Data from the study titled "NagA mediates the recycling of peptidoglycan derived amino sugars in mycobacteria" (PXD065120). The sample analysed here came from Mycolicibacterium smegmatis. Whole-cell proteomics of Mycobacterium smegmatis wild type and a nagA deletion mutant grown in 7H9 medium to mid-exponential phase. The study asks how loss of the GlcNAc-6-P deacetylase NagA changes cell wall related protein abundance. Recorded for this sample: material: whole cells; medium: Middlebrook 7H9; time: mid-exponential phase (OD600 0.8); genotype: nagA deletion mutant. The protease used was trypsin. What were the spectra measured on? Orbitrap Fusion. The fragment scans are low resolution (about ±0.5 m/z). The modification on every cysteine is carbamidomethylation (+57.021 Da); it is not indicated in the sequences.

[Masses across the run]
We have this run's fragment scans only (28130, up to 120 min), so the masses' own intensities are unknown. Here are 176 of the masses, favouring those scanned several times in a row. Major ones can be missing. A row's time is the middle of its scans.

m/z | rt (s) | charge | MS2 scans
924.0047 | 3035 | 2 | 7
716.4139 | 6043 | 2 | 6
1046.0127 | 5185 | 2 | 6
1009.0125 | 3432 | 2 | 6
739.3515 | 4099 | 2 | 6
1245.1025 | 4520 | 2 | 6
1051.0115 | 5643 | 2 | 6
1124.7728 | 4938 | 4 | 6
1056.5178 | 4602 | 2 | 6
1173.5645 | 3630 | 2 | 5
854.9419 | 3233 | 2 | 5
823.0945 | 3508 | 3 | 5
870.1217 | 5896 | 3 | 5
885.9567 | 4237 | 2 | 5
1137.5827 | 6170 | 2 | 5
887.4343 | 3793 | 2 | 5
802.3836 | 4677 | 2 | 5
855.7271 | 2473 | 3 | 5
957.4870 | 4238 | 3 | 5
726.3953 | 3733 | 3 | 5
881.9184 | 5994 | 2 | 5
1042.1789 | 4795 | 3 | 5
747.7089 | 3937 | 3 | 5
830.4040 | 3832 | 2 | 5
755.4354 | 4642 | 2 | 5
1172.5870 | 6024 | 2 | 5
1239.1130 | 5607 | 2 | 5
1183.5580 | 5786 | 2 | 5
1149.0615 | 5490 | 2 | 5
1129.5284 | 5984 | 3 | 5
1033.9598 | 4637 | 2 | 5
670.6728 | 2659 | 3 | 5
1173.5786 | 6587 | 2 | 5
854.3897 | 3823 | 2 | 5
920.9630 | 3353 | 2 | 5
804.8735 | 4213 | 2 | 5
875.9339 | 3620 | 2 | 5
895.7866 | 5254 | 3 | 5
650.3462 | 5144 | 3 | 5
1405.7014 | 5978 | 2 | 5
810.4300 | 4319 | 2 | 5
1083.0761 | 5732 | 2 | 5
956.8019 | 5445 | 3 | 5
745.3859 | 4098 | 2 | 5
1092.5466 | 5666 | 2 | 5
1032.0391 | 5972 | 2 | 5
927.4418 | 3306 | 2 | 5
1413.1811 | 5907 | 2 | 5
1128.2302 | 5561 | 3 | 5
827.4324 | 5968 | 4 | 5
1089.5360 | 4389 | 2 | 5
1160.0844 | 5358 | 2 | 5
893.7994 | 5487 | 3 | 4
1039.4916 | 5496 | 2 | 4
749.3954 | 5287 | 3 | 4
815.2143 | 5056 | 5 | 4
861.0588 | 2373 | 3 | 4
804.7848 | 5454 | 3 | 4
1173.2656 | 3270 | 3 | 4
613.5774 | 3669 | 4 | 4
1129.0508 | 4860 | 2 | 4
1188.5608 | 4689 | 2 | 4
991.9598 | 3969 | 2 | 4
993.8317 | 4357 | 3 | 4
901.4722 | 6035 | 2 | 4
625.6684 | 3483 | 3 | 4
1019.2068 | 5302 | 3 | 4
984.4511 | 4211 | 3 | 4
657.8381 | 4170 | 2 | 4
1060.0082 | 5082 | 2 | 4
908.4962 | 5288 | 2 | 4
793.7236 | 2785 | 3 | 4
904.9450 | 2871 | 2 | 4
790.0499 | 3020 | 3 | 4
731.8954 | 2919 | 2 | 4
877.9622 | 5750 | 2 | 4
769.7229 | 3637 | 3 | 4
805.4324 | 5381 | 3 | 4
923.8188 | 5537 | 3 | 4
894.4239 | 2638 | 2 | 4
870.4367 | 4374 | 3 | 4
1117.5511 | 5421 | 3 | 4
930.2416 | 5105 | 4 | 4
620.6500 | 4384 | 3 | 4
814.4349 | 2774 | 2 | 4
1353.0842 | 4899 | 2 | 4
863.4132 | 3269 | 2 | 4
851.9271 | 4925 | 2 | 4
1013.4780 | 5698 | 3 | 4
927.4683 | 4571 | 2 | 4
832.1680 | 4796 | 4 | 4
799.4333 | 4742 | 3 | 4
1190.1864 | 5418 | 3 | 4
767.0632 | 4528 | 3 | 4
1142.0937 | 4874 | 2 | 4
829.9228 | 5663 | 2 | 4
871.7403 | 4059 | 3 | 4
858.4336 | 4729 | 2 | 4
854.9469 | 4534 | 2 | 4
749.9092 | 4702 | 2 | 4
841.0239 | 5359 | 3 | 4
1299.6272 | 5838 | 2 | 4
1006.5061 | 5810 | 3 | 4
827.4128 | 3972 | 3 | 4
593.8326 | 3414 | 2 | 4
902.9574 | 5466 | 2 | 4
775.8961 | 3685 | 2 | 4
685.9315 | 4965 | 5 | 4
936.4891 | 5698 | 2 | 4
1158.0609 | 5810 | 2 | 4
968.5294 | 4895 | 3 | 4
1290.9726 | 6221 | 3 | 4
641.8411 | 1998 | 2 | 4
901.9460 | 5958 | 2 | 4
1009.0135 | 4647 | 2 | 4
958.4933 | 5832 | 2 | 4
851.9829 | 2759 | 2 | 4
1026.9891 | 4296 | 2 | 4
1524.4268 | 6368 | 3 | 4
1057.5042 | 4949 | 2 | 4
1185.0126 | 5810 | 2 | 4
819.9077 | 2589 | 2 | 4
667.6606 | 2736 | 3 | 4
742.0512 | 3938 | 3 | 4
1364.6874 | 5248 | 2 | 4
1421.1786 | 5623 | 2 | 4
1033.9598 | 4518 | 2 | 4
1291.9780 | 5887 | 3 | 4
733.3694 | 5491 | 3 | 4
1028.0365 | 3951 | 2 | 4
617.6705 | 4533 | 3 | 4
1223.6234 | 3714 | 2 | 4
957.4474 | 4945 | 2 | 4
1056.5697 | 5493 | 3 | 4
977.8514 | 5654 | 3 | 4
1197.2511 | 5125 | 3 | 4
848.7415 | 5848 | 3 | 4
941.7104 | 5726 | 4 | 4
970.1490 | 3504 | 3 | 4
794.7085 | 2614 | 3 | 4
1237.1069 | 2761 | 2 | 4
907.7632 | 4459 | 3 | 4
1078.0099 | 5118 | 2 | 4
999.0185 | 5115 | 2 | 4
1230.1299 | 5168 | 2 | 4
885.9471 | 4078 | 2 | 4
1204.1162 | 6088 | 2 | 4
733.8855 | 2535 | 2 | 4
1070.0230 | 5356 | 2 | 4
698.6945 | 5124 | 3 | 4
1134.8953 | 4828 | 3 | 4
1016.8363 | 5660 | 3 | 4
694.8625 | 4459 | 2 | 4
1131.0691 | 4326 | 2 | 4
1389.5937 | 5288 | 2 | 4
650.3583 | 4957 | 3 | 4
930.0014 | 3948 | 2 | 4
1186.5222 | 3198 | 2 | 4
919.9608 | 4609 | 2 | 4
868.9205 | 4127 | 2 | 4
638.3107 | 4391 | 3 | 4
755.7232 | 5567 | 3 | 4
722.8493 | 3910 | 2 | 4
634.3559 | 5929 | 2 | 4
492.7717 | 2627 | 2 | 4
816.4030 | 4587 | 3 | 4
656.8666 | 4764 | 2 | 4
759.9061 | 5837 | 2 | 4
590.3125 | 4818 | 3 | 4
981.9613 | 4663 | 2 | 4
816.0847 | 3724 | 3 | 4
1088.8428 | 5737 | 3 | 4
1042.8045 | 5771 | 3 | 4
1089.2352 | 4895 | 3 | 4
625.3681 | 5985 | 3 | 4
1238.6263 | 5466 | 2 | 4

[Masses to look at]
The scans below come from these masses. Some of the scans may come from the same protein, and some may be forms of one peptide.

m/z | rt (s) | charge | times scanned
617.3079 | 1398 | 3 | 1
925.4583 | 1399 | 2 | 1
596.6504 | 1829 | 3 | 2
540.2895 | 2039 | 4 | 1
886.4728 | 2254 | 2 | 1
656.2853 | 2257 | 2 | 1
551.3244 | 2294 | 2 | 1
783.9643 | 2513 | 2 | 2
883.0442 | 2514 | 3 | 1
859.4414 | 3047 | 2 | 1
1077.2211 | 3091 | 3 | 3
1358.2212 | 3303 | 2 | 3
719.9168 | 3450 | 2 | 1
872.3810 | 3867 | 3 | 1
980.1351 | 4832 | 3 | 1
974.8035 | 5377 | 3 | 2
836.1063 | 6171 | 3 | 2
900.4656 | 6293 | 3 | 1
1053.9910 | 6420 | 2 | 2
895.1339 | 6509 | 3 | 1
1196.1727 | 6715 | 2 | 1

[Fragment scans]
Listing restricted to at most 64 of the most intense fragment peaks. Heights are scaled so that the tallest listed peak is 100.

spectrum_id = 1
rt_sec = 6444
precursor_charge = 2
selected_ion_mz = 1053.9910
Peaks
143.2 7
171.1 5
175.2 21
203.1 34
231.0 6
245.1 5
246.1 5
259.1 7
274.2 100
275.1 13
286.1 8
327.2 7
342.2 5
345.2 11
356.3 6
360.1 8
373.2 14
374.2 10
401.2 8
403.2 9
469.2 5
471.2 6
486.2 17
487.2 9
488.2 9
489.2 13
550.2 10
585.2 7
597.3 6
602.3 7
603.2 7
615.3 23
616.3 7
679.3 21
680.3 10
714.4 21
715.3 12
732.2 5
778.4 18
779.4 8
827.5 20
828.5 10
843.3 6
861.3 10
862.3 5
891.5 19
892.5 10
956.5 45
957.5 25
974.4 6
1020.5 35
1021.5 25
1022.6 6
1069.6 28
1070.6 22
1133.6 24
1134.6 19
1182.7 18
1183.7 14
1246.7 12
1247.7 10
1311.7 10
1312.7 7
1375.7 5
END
Best match: SDAVDDEELIELVEM(ox)EVR [0.98]
Protein: Elongation factor Tu (tuf, A0QS98)
Fragment matches: b3 or y2 at 274.2, b9-H2O at 956.5, y8 at 1020.5, b2 at 203.1, y8 isotope at 1021.5, b9-H2O isotope at 957.5, y9 at 1133.6, y5 at 679.3, b7-H2O at 714.4, y1 at 175.2, y7 at 891.5, y9 isotope at 1134.6, y6 at 778.4, b4 at 373.2, y10 at 1246.7, b7-H2O isotope at 715.3, a4 at 345.2, b8 at 861.3, y10 isotope at 1247.7, y5 isotope at 680.3, y4 at 550.2, b12-H2O at 1311.7, y7 isotope at 892.5, y3 at 403.2, b5 at 488.2, y6 isotope at 779.4, b12-H2O isotope at 1312.7, b6-H2O at 585.2, b9 at 974.4, b5-NH3 at 471.2, b8-H2O at 843.3, b4-NH3 at 356.3, y11 at 1375.7, b8 isotope at 862.3, b7 at 732.2

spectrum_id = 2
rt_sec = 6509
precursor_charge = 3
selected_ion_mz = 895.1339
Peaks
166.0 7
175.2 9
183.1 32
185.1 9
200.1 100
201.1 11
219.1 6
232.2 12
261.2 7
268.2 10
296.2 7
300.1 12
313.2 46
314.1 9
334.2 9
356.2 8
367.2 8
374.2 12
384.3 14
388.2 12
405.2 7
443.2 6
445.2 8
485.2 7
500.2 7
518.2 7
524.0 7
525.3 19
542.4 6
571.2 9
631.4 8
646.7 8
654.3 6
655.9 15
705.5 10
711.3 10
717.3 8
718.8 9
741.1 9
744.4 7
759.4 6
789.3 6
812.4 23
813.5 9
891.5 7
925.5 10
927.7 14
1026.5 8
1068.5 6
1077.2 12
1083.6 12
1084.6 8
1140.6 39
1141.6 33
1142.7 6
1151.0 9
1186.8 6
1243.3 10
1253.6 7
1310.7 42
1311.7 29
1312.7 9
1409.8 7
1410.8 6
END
Best match: AQLAFGEIMELAVGLGGTITGEHGVGR [0.99]
Protein: Glycolate oxidase FAD-linked subunit (MSMEI_4909, I7FRG0)
Fragment matches: b2 at 200.1, b3 at 313.2, y14 at 1310.7, y12 at 1140.6, y12 isotope at 1141.6, b2-NH3 at 183.1, y14 isotope at 1311.7, y8 at 812.4, y5 at 525.3, y14++ at 655.9, b4 at 384.3, y19++ or b19-H2O++ at 927.7, y4 at 388.2, y2 at 232.2, y22++ at 1077.2, y11 at 1083.6, y7 at 711.3, y9 at 925.5, y15++ at 705.5, y23++ at 1151.0, y16++ at 741.1, y1 at 175.2, y10 at 1026.5, b7 at 717.3, b4-NH3 at 367.2, y11 isotope at 1084.6, y15 at 1409.8, y3++ at 166.0, b3-NH3 at 296.2, y13 at 1253.6, y6 at 654.3, y11++ at 542.4, y15 isotope at 1410.8

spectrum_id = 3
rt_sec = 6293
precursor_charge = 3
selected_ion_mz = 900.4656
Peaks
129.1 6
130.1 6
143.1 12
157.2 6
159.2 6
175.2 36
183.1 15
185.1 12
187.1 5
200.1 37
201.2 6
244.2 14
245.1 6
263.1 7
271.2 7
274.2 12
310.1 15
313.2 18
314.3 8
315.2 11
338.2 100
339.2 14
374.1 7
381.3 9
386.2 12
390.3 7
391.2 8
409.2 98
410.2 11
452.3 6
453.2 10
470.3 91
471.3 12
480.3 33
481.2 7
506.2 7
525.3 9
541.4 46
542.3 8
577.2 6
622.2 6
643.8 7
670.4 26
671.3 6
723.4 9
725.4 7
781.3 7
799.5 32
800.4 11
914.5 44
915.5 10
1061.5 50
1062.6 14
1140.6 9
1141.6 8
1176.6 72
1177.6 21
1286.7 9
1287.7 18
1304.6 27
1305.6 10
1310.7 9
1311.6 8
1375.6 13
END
Against scan 2, the neutral mass is about 16.00 Da heavier. The peaks in common include that scan's b2, b3, y1, y5, y12 and y14.
Best match: AQLAFGEIM(ox)ELAVGLGGTITGEHGVGR [0.90]
Protein: Glycolate oxidase FAD-linked subunit (MSMEI_4909, I7FRG0)
Fragment matches: b24-H2O++ or b24-NH3++ at 1176.6, b2 at 200.1, y1 at 175.2, b3 at 313.2, b2-NH3 at 183.1, y5 at 525.3, y14 at 1310.7, y12 at 1140.6, y12 isotope at 1141.6, y14 isotope at 1311.6, y5++ at 263.1

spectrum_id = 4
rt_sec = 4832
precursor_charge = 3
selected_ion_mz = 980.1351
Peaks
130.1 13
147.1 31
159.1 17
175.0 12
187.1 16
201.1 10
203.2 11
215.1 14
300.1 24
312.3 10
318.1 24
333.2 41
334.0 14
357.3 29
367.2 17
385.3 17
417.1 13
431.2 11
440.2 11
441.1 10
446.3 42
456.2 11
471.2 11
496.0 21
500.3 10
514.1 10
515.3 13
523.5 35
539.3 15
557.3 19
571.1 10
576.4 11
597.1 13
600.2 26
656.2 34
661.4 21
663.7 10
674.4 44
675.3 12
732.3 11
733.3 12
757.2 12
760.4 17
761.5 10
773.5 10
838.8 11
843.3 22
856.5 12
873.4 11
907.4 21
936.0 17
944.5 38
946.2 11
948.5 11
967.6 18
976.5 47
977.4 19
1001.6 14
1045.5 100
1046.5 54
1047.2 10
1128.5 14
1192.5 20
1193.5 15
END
Best match: TTDVTGVVTLPEGTEM(ox)VM(ox)PGDNTDISVK [0.90]
Protein: Elongation factor Tu (tuf, A0QS98)
Fragment matches: y10 at 1045.5, y10 isotope at 1046.5, y18++ at 976.5, b7 at 674.4, y4 at 446.3, y3 at 333.2, y10++ at 523.5, y1 at 147.1, b3-H2O at 300.1, b3 at 318.1, y11 at 1192.5, b6-H2O at 557.3, y18-H2O++ at 967.6, y11 isotope at 1193.5, b4 at 417.1, y1-NH3 at 130.1, b7 isotope at 675.3, b9-H2O at 856.5, a2 at 175.0, y9 at 948.5, y8-H2O at 873.4, b2 at 203.2, b8 at 773.5, b5-H2O at 500.3

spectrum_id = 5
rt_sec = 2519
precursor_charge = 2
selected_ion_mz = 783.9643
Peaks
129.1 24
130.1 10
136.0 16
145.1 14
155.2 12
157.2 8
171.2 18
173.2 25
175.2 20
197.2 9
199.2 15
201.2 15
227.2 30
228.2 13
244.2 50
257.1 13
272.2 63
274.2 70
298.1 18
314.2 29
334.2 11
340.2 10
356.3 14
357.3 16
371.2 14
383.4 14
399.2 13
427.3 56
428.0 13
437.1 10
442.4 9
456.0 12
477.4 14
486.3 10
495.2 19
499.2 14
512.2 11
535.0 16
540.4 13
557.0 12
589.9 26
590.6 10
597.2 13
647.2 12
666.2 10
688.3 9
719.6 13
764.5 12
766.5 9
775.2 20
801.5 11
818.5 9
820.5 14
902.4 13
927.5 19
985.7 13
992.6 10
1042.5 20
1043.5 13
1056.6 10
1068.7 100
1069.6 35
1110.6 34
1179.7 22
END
Best match: TAVVQPGLLNAEVKK [0.99]
Protein: Glycolate oxidase FAD-linked subunit (MSMEI_4909, I7FRG0)
Fragment matches: y10 at 1068.7, b3 at 272.2, a3 at 244.2, y10 isotope at 1069.6, b2 at 173.2, y1-H2O at 129.1, y11-NH3 at 1179.7, p-H2O++ at 775.2, y10++ at 535.0, y3-NH3 at 357.3, a2 at 145.1, b4 at 371.2, y3-H2O at 356.3, b5 at 499.2, b2-H2O at 155.2, y7 at 801.5, y4-NH3 or y9++ at 486.3, b8 at 766.5, y6 at 688.3

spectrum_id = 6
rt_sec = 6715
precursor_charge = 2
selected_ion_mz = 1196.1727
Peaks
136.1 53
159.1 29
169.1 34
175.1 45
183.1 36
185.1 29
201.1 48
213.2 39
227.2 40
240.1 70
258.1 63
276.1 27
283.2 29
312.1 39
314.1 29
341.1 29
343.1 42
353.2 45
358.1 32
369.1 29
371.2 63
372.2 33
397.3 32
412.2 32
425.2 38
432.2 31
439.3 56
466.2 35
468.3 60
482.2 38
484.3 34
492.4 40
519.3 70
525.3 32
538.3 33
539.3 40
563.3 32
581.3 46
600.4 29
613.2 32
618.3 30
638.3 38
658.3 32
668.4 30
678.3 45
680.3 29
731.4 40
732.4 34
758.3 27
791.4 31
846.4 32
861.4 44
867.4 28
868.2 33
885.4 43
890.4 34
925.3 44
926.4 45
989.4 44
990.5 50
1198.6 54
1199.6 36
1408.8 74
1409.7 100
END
Best match: GSLLLEDVGVPLPALADLVSGVEK [0.99]
Protein: Glycolate oxidase FAD-linked subunit (MSMEI_4909, I7FRG0)
Fragment matches: y14 at 1408.8, y5 at 519.3, b3-H2O at 240.1, b3 at 258.1, b4 at 371.2, y12 at 1198.6, b4-H2O at 353.2, y7 at 731.4, y12 isotope at 1199.6, b5-H2O at 466.2, b5 at 484.3, y8 at 846.4, y4 at 432.2, y6 at 618.3, b9-NH3 at 867.4, y2 at 276.1

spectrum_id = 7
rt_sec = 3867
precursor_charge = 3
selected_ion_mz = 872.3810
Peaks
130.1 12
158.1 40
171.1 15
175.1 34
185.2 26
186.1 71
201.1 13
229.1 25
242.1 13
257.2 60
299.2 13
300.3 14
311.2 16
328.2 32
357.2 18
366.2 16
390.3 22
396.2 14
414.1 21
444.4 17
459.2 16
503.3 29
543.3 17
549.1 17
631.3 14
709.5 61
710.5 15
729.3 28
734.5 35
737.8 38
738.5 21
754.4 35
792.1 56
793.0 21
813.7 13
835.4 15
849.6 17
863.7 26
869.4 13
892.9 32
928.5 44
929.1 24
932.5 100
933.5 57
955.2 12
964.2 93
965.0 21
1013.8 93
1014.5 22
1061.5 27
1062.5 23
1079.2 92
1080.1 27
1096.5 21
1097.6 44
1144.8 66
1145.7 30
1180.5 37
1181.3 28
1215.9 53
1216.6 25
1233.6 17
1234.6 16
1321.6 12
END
Best match: NAAAMMVAASDDRGAAGADDTEFMAR [0.99]
Protein: Glycolate oxidase FAD-linked subunit (MSMEI_4909, I7FRG0)
Fragment matches: y19++ at 964.2, y20++ at 1013.8, y21++ at 1079.2, b2 at 186.1, y22++ at 1144.8, b3 at 257.2, y15++ at 792.1, y24++ at 1215.9, y18++ at 928.5, a2 at 158.1, y23++ at 1180.5, y14++ at 734.5, y6 at 754.4, y1 at 175.1, y17++ at 892.9, b4 at 328.2, a3 or y2-NH3 at 229.1, y16++ at 849.6, b5 at 459.2, b4-NH3 at 311.2, y7 at 869.4

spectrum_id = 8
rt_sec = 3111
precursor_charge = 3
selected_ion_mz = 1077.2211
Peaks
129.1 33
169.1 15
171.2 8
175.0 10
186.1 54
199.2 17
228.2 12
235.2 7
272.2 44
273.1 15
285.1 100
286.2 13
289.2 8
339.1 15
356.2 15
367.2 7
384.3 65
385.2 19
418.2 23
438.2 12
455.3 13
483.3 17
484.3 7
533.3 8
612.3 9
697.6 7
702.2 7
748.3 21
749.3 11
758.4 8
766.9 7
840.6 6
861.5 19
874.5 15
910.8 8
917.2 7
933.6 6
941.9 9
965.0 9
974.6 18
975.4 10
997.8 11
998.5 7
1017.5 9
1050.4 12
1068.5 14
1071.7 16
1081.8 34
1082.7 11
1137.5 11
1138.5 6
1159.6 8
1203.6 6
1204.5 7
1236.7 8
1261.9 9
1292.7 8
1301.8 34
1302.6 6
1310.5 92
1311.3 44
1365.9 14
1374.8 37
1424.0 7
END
Best match: GQVVVKPGTTTPHTEFEGQVYILSKDEGGR [0.99]
Protein: Elongation factor Tu (tuf, A0QS98)
Fragment matches: b3 at 285.1, y24++ at 1310.5, b4 at 384.3, b2 at 186.1, y19++ at 1081.8, y4 at 418.2, y7 at 748.3, b4 isotope at 385.2, y8 at 861.5, y9 at 974.6, b5 at 483.3, b2-NH3 at 169.1, b11 at 1068.5, a5 at 455.3, y10 at 1137.5, y7 isotope at 749.3, b19++ at 997.8, y9 isotope at 975.4, y1 at 175.0, y23++ at 1261.9, y3 at 289.2, y5 at 533.3, y11 at 1236.7, b4-NH3 at 367.2, b15++ at 766.9, y26++ at 1424.0, y10 isotope at 1138.5, b18++ at 933.6

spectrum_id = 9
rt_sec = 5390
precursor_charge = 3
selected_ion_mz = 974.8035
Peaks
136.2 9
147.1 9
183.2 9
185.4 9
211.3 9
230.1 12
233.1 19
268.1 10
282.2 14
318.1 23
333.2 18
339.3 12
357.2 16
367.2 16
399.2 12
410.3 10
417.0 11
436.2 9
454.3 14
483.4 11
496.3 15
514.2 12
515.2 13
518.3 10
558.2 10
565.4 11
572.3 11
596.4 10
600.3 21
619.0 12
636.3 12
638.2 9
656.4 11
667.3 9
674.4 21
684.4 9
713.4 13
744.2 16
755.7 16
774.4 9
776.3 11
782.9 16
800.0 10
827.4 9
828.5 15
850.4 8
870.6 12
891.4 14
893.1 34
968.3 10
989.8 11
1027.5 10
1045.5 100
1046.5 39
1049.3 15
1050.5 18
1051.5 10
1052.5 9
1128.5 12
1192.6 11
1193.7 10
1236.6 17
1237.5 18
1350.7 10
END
Against scan 4, this peptide measures about 15.99 Da lighter. The peaks in common include scan 4's b3, b7, y1, y3, y10 and y11. Moved by the same mass, divided by the ion's charge: scan 4's y18++ to 968.3.
Best match: TTDVTGVVTLPEGTEMVM(ox)PGDNTDISVK [0.80]; or TTDVTGVVTLPEGTEM(ox)VMPGDNTDISVK [0.05]
Protein: Elongation factor Tu (tuf, A0QS98)
Fragment matches, taking the likeliest candidate: y10 at 1045.5, y10 isotope at 1046.5, b3 at 318.1, b7 at 674.4, y3 at 333.2, y8 at 891.4, b4-H2O at 399.2, y11 at 1192.6, b7-H2O at 656.4, y10-H2O at 1027.5, b5 at 518.3, y18++ at 968.3, y11 isotope at 1193.7, y1 at 147.1

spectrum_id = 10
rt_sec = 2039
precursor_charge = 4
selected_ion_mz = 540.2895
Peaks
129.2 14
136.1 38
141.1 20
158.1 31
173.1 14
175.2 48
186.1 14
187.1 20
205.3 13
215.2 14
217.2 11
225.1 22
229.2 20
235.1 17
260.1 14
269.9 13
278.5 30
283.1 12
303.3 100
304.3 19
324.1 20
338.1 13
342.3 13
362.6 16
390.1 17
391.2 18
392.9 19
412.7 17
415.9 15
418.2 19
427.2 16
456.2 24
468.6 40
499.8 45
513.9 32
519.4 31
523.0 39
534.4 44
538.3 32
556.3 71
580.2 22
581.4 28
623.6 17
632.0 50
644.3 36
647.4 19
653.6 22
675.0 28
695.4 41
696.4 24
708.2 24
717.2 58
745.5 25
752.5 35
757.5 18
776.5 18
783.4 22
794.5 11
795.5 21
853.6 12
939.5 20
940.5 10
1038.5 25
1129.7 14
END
Best match: QRGITINISHVEYQTDKR [0.99]
Protein: Elongation factor Tu (tuf, A0QS98)
Fragment matches: y2 at 303.3, b5 at 556.3, y10++ at 632.0, y1 at 175.2, imm(Y) at 136.1, y1-NH3 at 158.1, y4 at 519.4, b12++ at 675.0, y8 at 1038.5, y12++ at 745.5, b7 at 783.4, y7 at 939.5, y3 at 418.2, y5 at 647.4, b3 at 342.3, y7 isotope at 940.5

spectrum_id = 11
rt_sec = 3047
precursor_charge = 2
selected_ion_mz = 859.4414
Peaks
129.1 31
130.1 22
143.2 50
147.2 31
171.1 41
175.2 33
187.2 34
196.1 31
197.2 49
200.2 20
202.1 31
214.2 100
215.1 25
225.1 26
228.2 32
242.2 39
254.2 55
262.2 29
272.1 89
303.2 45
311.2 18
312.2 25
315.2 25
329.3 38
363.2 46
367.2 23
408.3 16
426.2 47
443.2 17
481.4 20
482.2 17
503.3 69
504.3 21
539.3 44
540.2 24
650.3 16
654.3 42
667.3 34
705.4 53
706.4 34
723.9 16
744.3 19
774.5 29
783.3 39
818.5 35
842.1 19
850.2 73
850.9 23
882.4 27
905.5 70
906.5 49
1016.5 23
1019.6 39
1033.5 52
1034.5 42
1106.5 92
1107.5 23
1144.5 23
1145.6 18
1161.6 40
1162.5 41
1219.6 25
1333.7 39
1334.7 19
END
Best match: GITINISHVEYQTDK [0.99]
Protein: Elongation factor Tu (tuf, A0QS98)
Fragment matches: y9 at 1106.5, b3 at 272.1, p-H2O++ at 850.2, b3-H2O at 254.2, a2 at 143.2, y3 at 363.2, y5 at 654.3, b2 at 171.1, y8 at 1019.6, y6 at 783.3, y11 at 1333.7, y11++ at 667.3, y1 at 147.2, y1-H2O at 129.1, y13++ at 774.5, y2 at 262.2, y7 at 882.4, y10 at 1219.6, y9 isotope at 1107.5, b4-H2O at 367.2, b5-H2O at 481.4, y11 isotope at 1334.7, y12++ at 723.9

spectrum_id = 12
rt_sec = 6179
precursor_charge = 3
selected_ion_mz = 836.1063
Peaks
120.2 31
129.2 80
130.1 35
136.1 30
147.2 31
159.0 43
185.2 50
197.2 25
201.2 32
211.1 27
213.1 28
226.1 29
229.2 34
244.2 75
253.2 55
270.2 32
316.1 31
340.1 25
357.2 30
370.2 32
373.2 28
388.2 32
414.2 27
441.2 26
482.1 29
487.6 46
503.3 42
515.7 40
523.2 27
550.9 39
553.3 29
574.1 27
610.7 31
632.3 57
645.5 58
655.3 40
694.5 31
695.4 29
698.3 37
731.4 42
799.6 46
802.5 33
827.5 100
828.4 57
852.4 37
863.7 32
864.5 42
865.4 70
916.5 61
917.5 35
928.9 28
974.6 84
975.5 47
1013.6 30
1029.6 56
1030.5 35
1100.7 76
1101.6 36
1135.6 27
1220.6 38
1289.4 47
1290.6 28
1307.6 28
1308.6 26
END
Best match: IRPSMLEFMDSVAINAVEDKLK [0.99]
Protein: Glycolate oxidase FAD-linked subunit (MSMEI_4909, I7FRG0)
Fragment matches: b7 at 827.5, b8 at 974.6, y10 at 1100.7, y8 at 916.5, b7 isotope at 828.4, y5 at 632.3, y9 at 1029.6, b8 isotope at 975.5, y6 at 731.4, y4 at 503.3, b10 at 1220.6, y10 isotope at 1101.6, y9 isotope at 1030.5, y8 isotope at 917.5, y7 at 802.5, b2 at 270.2, y3 at 388.2, y1 at 147.2, b10++ at 610.7, imm(F) at 120.2, b9++ at 553.3, b11 at 1307.6, b17-H2O++ at 928.9, b7++ at 414.2, b11 isotope at 1308.6

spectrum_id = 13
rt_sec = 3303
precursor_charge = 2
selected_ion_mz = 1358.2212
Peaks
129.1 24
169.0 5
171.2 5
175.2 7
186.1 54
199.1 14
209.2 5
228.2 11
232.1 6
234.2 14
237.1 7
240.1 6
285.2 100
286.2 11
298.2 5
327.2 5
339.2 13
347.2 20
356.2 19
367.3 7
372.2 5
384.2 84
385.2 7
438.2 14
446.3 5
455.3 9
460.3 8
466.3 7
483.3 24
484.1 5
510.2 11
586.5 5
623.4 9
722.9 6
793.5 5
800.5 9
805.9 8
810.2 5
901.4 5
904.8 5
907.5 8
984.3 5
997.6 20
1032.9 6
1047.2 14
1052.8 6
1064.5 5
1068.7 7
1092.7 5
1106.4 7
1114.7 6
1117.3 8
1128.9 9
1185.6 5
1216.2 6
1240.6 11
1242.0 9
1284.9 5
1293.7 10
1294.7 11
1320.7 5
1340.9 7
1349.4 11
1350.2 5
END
Against scan 8, the neutral mass is about 514.21 Da lighter. Shared peaks include scan 8's b2, b3, b4, b5, b11 and b19++. Moved by the same mass: scan 8's y7 to 234.2 (y2 here), y8 to 347.2 (y3 here), y9 to 460.3 (y4 here), y10 to 623.4 (y5 here).
Best match: GQVVVKPGTTTPHTEFEGQVYILSK [0.99]
Protein: Elongation factor Tu (tuf, A0QS98)
Fragment matches: b3 at 285.2, b4 at 384.2, b2 at 186.1, b5 at 483.3, y1-H2O at 129.1, b19++ at 997.6, y3 at 347.2, a4 at 356.2, b20++ at 1047.2, y2 at 234.2, p-H2O++ at 1349.4, y11-H2O at 1294.7, a5 at 455.3, y5 at 623.4, y4 at 460.3, y20++ at 1117.3, y8 at 907.5, b4-NH3 at 367.3, b5-NH3 at 466.3, b11 at 1068.7, b4 isotope at 385.2, y22++ at 1216.2, y24-H2O++ at 1320.7, b5 isotope at 484.1, b2-NH3 at 169.0

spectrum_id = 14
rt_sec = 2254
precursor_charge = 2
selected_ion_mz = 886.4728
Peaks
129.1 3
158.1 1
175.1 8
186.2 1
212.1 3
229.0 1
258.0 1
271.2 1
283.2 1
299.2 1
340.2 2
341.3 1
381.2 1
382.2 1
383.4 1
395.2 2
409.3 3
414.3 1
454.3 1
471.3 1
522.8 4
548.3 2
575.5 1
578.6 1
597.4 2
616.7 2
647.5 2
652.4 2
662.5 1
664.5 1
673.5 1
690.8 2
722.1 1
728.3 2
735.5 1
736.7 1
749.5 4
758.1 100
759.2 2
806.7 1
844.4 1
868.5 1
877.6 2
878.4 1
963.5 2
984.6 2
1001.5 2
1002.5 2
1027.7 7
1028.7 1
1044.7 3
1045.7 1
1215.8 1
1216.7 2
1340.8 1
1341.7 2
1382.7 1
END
Best match: AADPNAGMPLAVVRPHR [0.99]
Protein: Glycolate oxidase FAD-linked subunit (MSMEI_4909, I7FRG0)
Fragment matches: y14++ at 758.1, y1 at 175.1, y9-NH3 at 1027.7, y9++ at 522.8, y9 at 1044.7, y3 at 409.3, b8 at 728.3, y4-NH3 at 548.3, y9 isotope at 1045.7, y9-NH3 isotope at 1028.7

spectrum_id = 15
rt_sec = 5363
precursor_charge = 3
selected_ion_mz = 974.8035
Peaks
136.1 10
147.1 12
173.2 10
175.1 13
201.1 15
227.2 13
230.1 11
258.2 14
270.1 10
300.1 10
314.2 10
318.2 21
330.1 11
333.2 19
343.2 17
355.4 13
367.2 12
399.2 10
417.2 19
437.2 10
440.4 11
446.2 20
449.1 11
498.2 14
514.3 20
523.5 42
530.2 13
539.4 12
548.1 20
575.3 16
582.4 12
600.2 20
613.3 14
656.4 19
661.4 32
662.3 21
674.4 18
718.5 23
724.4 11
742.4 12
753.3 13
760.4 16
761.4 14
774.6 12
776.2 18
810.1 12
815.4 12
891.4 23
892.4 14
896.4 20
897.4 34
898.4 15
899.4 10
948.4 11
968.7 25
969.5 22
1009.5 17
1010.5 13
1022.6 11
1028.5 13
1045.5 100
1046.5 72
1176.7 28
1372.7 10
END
Against scan 4, the neutral mass is about 15.99 Da lighter. Recurring here: scan 4's b4, b7, y1, y3, y4, y9, y10 and y10++. Shifted by that mass, divided by the ion's charge: that scan's y11 to 1176.7, y18++ to 968.7.
Best match: TTDVTGVVTLPEGTEM(ox)VMPGDNTDISVK [0.90]; or TTDVTGVVTLPEGTEMVM(ox)PGDNTDISVK [0.05]
Protein: Elongation factor Tu (tuf, A0QS98)
Fragment matches, taking the likeliest candidate: y10 at 1045.5, y10 isotope at 1046.5, y10++ at 523.5, y11 at 1176.7, y18++ at 968.7, y8 at 891.4, b3 at 318.2, y4 at 446.2, b7-H2O at 656.4, b4 at 417.2, y3 at 333.2, y7 or y14++ at 776.2, b7 at 674.4, b6 at 575.3, y8 isotope at 892.4, a2 at 175.1, y10-NH3 at 1028.5, b16-H2O++ at 815.4, y1 at 147.1, y9 at 948.4, b4-H2O at 399.2, b3-H2O at 300.1

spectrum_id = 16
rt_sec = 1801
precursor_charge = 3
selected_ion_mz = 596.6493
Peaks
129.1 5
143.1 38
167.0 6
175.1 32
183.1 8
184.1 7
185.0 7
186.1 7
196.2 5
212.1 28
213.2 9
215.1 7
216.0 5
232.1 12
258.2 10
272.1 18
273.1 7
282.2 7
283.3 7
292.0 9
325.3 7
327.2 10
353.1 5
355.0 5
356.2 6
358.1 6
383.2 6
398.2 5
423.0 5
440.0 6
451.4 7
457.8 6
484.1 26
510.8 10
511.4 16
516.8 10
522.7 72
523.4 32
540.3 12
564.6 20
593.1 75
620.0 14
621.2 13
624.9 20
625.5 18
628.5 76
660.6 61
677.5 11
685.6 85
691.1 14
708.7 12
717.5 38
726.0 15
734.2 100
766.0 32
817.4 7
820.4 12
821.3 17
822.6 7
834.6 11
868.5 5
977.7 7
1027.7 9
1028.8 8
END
Compared with scan 14, this peptide measures about 16.00 Da heavier. Shared peaks include scan 14's y1 and y9++. Moved by the same mass, divided by the ion's charge: scan 14's y14++ to 766.0.
Best match: AADPNAGM(ox)PLAVVRPHR [0.99]
Protein: Glycolate oxidase FAD-linked subunit (MSMEI_4909, I7FRG0)
Fragment matches: y9++ at 522.7, y12++ at 660.6, b2 at 143.1, y13++ at 717.5, y1 at 175.1, y14++ at 766.0, y11++ at 624.9, b6 at 540.3, y7 at 834.6, a4 at 327.2, b3 at 258.2, y7-NH3 at 817.4, b4 at 355.0

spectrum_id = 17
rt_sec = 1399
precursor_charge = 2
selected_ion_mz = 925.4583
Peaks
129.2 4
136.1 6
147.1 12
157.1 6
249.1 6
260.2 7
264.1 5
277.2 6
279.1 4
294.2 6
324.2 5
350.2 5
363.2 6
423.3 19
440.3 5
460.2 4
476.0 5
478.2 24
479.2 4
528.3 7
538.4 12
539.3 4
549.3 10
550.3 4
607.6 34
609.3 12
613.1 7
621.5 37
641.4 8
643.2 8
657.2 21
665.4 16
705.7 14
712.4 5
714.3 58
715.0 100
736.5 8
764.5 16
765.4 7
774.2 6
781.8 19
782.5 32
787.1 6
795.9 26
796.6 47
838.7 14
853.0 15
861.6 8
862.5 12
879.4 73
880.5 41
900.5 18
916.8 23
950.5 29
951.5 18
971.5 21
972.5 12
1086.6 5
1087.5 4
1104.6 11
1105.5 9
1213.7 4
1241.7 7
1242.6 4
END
Best match: RHYAHVDAPGHADYIK [0.99]
Protein: Elongation factor Tu (tuf, A0QS98)
Fragment matches: b7 at 879.4, b13++ at 714.3, b7 isotope at 880.5, b11++ at 621.5, b8 at 950.5, b14++ at 795.9, p-H2O++ at 916.8, y9 at 971.5, y3 at 423.3, y8 at 900.5, b8 isotope at 951.5, b5 at 665.4, b6 at 764.5, y15-H2O++ at 838.7, y4 at 538.4, y5 at 609.3, y1 at 147.1, y9 isotope at 972.5, b7-NH3 at 862.5, b10 at 1104.6, b10 isotope at 1105.5, a6 at 736.5, b4 at 528.3, b6 isotope at 765.4, y2 at 260.2, b11 at 1241.7, b2 at 294.2, b2-NH3 at 277.2, imm(Y) at 136.1, b3-NH3 at 440.3, b11 isotope at 1242.6, y4 isotope at 539.3, a11 at 1213.7

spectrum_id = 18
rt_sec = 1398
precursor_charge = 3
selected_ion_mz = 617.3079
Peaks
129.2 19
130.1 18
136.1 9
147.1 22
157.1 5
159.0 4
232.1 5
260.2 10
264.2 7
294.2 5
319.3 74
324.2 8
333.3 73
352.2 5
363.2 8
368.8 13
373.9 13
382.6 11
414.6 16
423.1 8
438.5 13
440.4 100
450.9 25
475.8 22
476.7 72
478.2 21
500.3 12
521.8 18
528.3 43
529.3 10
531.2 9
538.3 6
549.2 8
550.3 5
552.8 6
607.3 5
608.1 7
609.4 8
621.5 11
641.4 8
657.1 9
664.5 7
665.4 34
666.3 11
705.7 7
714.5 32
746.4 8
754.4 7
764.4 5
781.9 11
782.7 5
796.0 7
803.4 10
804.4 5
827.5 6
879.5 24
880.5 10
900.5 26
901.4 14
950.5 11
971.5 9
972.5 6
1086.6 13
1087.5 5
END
The same neutral mass as scan 17, at another charge and at about the same time. Shared peaks include that scan's b13++, b14++, y1, y2, y4, y5, y8 and y9.
Best match: RHYAHVDAPGHADYIK [0.99]
Protein: Elongation factor Tu (tuf, A0QS98)
Fragment matches: b7++ at 440.4, b5++ at 333.3, b13+++ at 476.7, b4 at 528.3, b5 at 665.4, b13++ at 714.5, y8 at 900.5, y8++ at 450.9, b7 at 879.5, y1 at 147.1, b8++ at 475.8, a1 or y1-H2O at 129.2, b11+++ at 414.6, y8 isotope at 901.4, b12+++ at 438.5, y6++ or b6-H2O++ at 373.9, y10 at 1086.6, a4 at 500.3, b11++ at 621.5, b5 isotope at 666.3, b6++ at 382.6, b8 at 950.5, y7 at 803.4, b4 isotope at 529.3, b7 isotope at 880.5, y2 at 260.2, y9 at 971.5, b14+++ at 531.2, b12++ at 657.1, imm(Y) at 136.1, y5 at 609.4, y6 at 746.4, b14++ at 796.0, b10++ at 552.8, y4 at 538.3, y9 isotope at 972.5, b6 at 764.4, y7 isotope at 804.4, b2 at 294.2

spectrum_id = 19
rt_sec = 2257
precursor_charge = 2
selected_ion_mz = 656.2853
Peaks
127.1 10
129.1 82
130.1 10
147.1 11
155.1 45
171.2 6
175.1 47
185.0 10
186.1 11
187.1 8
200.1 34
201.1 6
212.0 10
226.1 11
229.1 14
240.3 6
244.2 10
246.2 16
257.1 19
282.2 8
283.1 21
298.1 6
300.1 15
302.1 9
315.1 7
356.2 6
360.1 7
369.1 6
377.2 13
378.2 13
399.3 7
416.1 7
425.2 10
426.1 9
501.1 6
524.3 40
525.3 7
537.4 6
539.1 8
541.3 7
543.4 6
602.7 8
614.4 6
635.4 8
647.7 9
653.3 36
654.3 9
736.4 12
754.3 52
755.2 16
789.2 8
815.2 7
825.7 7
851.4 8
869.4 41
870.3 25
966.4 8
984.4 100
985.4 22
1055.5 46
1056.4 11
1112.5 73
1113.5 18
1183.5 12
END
Relative to scan 7, the neutral mass is about 1303.57 Da lighter. The peaks in common include scan 7's y1, y6 and y7.
Best match: GAAGADDTEFMAR [0.99]
Protein: Glycolate oxidase FAD-linked subunit (MSMEI_4909, I7FRG0)
Fragment matches: y8 at 984.4, b2 at 129.1, y10 at 1112.5, y6 at 754.3, y1 at 175.1, y9 at 1055.5, y7 at 869.4, y4 at 524.3, y5 at 653.3, b3 at 200.1, y7 isotope at 870.3, y8 isotope at 985.4, b4 at 257.1, y10 isotope at 1113.5, y6 isotope at 755.2, y2 at 246.2, a4 or y2-NH3 at 229.1, y6++ at 378.2, y3 at 377.2, y11 at 1183.5, y6-H2O at 736.4, y9 isotope at 1056.4, b6-H2O at 425.2, y5 isotope at 654.3, y7-H2O at 851.4, y5-H2O at 635.4, y8-H2O at 966.4, y3-NH3 at 360.1, y4 isotope at 525.3

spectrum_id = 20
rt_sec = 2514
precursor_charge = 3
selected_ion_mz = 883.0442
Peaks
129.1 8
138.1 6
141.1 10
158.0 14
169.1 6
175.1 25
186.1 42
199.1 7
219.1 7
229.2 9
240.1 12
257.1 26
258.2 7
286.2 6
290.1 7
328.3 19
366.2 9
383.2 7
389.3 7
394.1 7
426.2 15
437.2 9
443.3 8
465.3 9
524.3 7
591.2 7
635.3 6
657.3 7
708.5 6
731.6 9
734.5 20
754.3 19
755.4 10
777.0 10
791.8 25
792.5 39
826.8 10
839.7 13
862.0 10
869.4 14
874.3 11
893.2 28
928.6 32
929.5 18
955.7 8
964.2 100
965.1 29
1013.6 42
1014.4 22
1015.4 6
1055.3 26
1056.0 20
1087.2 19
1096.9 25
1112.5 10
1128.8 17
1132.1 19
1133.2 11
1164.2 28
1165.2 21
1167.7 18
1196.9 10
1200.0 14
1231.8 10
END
Against scan 7, this peptide measures about 31.99 Da heavier. Recurring here: scan 7's y1, y6, y7, y14++, y17++, y18++, y19++ and y20++. Moved by the same mass, divided by the ion's charge: that scan's y24++ to 1231.8.
Best match: NAAAM(ox)M(ox)VAASDDRGAAGADDTEFMAR [0.99]
Protein: Glycolate oxidase FAD-linked subunit (MSMEI_4909, I7FRG0)
Fragment matches: y19++ at 964.2, y20++ at 1013.6, b2 at 186.1, y18++ at 928.6, y17++ at 893.2, b3 at 257.1, y1 at 175.1, y14++ at 734.5, y6 at 754.3, y21++ at 1087.2, b4 at 328.3, a2 or y1-NH3 at 158.0, y7 at 869.4, b3-NH3 at 240.1, y10 at 1112.5, y6 isotope at 755.4, y24++ at 1231.8, a3 or y2-NH3 at 229.2, b3++ at 129.1, y4 at 524.3, b2-NH3 at 169.1, y5-H2O at 635.3

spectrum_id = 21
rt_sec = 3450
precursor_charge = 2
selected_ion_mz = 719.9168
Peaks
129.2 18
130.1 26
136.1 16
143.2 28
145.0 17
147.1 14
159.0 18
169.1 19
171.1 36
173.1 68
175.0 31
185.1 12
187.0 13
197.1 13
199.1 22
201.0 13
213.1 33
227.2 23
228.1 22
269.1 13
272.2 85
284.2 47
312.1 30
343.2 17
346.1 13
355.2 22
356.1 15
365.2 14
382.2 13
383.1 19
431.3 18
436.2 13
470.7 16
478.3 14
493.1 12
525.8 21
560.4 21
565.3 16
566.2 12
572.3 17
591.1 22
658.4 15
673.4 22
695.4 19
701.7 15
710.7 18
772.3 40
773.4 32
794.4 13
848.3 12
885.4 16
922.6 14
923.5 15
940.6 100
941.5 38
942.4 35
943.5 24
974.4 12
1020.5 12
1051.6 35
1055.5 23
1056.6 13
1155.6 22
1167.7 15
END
Against scan 5, the neutral mass is about 128.10 Da lighter. Recurring here: that scan's b2 and b3. Shifted by that mass: scan 5's y6 to 560.4 (y5 here), y7 to 673.4 (y6 here), y10 to 940.6 (y9 here).
Best match: TAVVQPGLLNAEVK [0.90]
Protein: Glycolate oxidase FAD-linked subunit (MSMEI_4909, I7FRG0)
Fragment matches: y9 at 940.6, b3 at 272.2, b2 at 173.1, y9 isotope at 941.5, y10-NH3 at 1051.6, y1-NH3 at 130.1, y6 at 673.4, y5 at 560.4, y1-H2O at 129.2, a4 at 343.2, y11 at 1167.7, y9-NH3 at 923.5, y9-H2O at 922.6, y1 at 147.1

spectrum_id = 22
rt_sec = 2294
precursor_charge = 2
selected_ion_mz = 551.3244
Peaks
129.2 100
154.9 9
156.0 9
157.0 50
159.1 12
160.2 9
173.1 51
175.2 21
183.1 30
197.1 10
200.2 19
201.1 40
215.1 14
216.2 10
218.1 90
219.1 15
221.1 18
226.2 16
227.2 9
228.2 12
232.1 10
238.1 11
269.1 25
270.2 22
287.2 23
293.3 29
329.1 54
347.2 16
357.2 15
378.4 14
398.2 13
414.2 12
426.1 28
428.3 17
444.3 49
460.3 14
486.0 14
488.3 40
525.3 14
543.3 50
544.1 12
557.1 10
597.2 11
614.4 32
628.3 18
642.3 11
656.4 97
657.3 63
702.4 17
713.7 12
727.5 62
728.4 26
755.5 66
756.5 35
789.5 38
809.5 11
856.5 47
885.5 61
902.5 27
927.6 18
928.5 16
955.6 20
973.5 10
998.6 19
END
Best match: RFAIPAVEAK [0.99]
Protein: Glycolate oxidase FAD-linked subunit (MSMEI_4909, I7FRG0)
Fragment matches: a1 or y1-H2O at 129.2, b6 at 656.4, y2 at 218.1, b7 at 755.5, y7 at 727.5, p-NH3++ at 543.3, b4 at 488.3, b7 isotope at 756.5, y6 at 614.4, b5++ at 293.3, y7 isotope at 728.4, b2-NH3 at 287.2, b9 at 955.6, y2-H2O at 200.2, y4-H2O at 428.3, y3 or a3 at 347.2, b3-H2O at 357.2, a4 at 460.3

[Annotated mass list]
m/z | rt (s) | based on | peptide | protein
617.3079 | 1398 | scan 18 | RHYAHVDAPGHADYIK | tuf
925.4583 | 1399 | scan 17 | RHYAHVDAPGHADYIK | tuf
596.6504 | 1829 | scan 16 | AADPNAGM(ox)PLAVVRPHR | Glycolate oxidase FAD-linked subunit (I7FRG0)
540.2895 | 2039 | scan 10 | QRGITINISHVEYQTDKR | tuf
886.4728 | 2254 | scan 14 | AADPNAGMPLAVVRPHR | Glycolate oxidase FAD-linked subunit (I7FRG0)
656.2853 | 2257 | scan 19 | GAAGADDTEFMAR | Glycolate oxidase FAD-linked subunit (I7FRG0)
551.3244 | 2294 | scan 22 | RFAIPAVEAK | Glycolate oxidase FAD-linked subunit (I7FRG0)
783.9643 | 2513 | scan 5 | TAVVQPGLLNAEVKK | Glycolate oxidase FAD-linked subunit (I7FRG0)
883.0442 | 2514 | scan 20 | NAAAM(ox)M(ox)VAASDDRGAAGADDTEFMAR | Glycolate oxidase FAD-linked subunit (I7FRG0)
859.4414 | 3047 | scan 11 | GITINISHVEYQTDK | tuf
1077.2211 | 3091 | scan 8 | GQVVVKPGTTTPHTEFEGQVYILSKDEGGR | tuf
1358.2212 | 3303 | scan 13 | GQVVVKPGTTTPHTEFEGQVYILSK | tuf
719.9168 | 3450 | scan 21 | TAVVQPGLLNAEVK | Glycolate oxidase FAD-linked subunit (I7FRG0)
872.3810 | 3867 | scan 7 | NAAAMMVAASDDRGAAGADDTEFMAR | Glycolate oxidase FAD-linked subunit (I7FRG0)
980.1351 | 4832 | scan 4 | TTDVTGVVTLPEGTEM(ox)VM(ox)PGDNTDISVK | tuf
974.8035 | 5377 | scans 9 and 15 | TTDVTGVVTLPEGTEM(ox)VMPGDNTDISVK (site uncertain) | tuf
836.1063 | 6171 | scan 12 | IRPSMLEFMDSVAINAVEDKLK | Glycolate oxidase FAD-linked subunit (I7FRG0)
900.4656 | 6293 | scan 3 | AQLAFGEIM(ox)ELAVGLGGTITGEHGVGR | Glycolate oxidase FAD-linked subunit (I7FRG0)
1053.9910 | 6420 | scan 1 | SDAVDDEELIELVEM(ox)EVR | tuf
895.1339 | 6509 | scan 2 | AQLAFGEIMELAVGLGGTITGEHGVGR | Glycolate oxidase FAD-linked subunit (I7FRG0)
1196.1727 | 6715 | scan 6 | GSLLLEDVGVPLPALADLVSGVEK | Glycolate oxidase FAD-linked subunit (I7FRG0)

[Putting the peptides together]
- Scans 1, 4, 8, 9, 10, 11, 13, 15, 17 and 18: 7 peptides of Elongation factor Tu (tuf, A0QS98). These scans cover residues 60-92, 140-157, 292-321 and 337-364 of its 396 residues.
- Scans 2, 3, 5, 6, 7, 12, 14, 16, 19, 20, 21 and 22: 9 peptides of Glycolate oxidase FAD-linked subunit (MSMEI_4909, I7FRG0). These scans cover residues 33-49, 105-119, 243-264, 270-295, 322-355 and 392-418 of its 455 residues.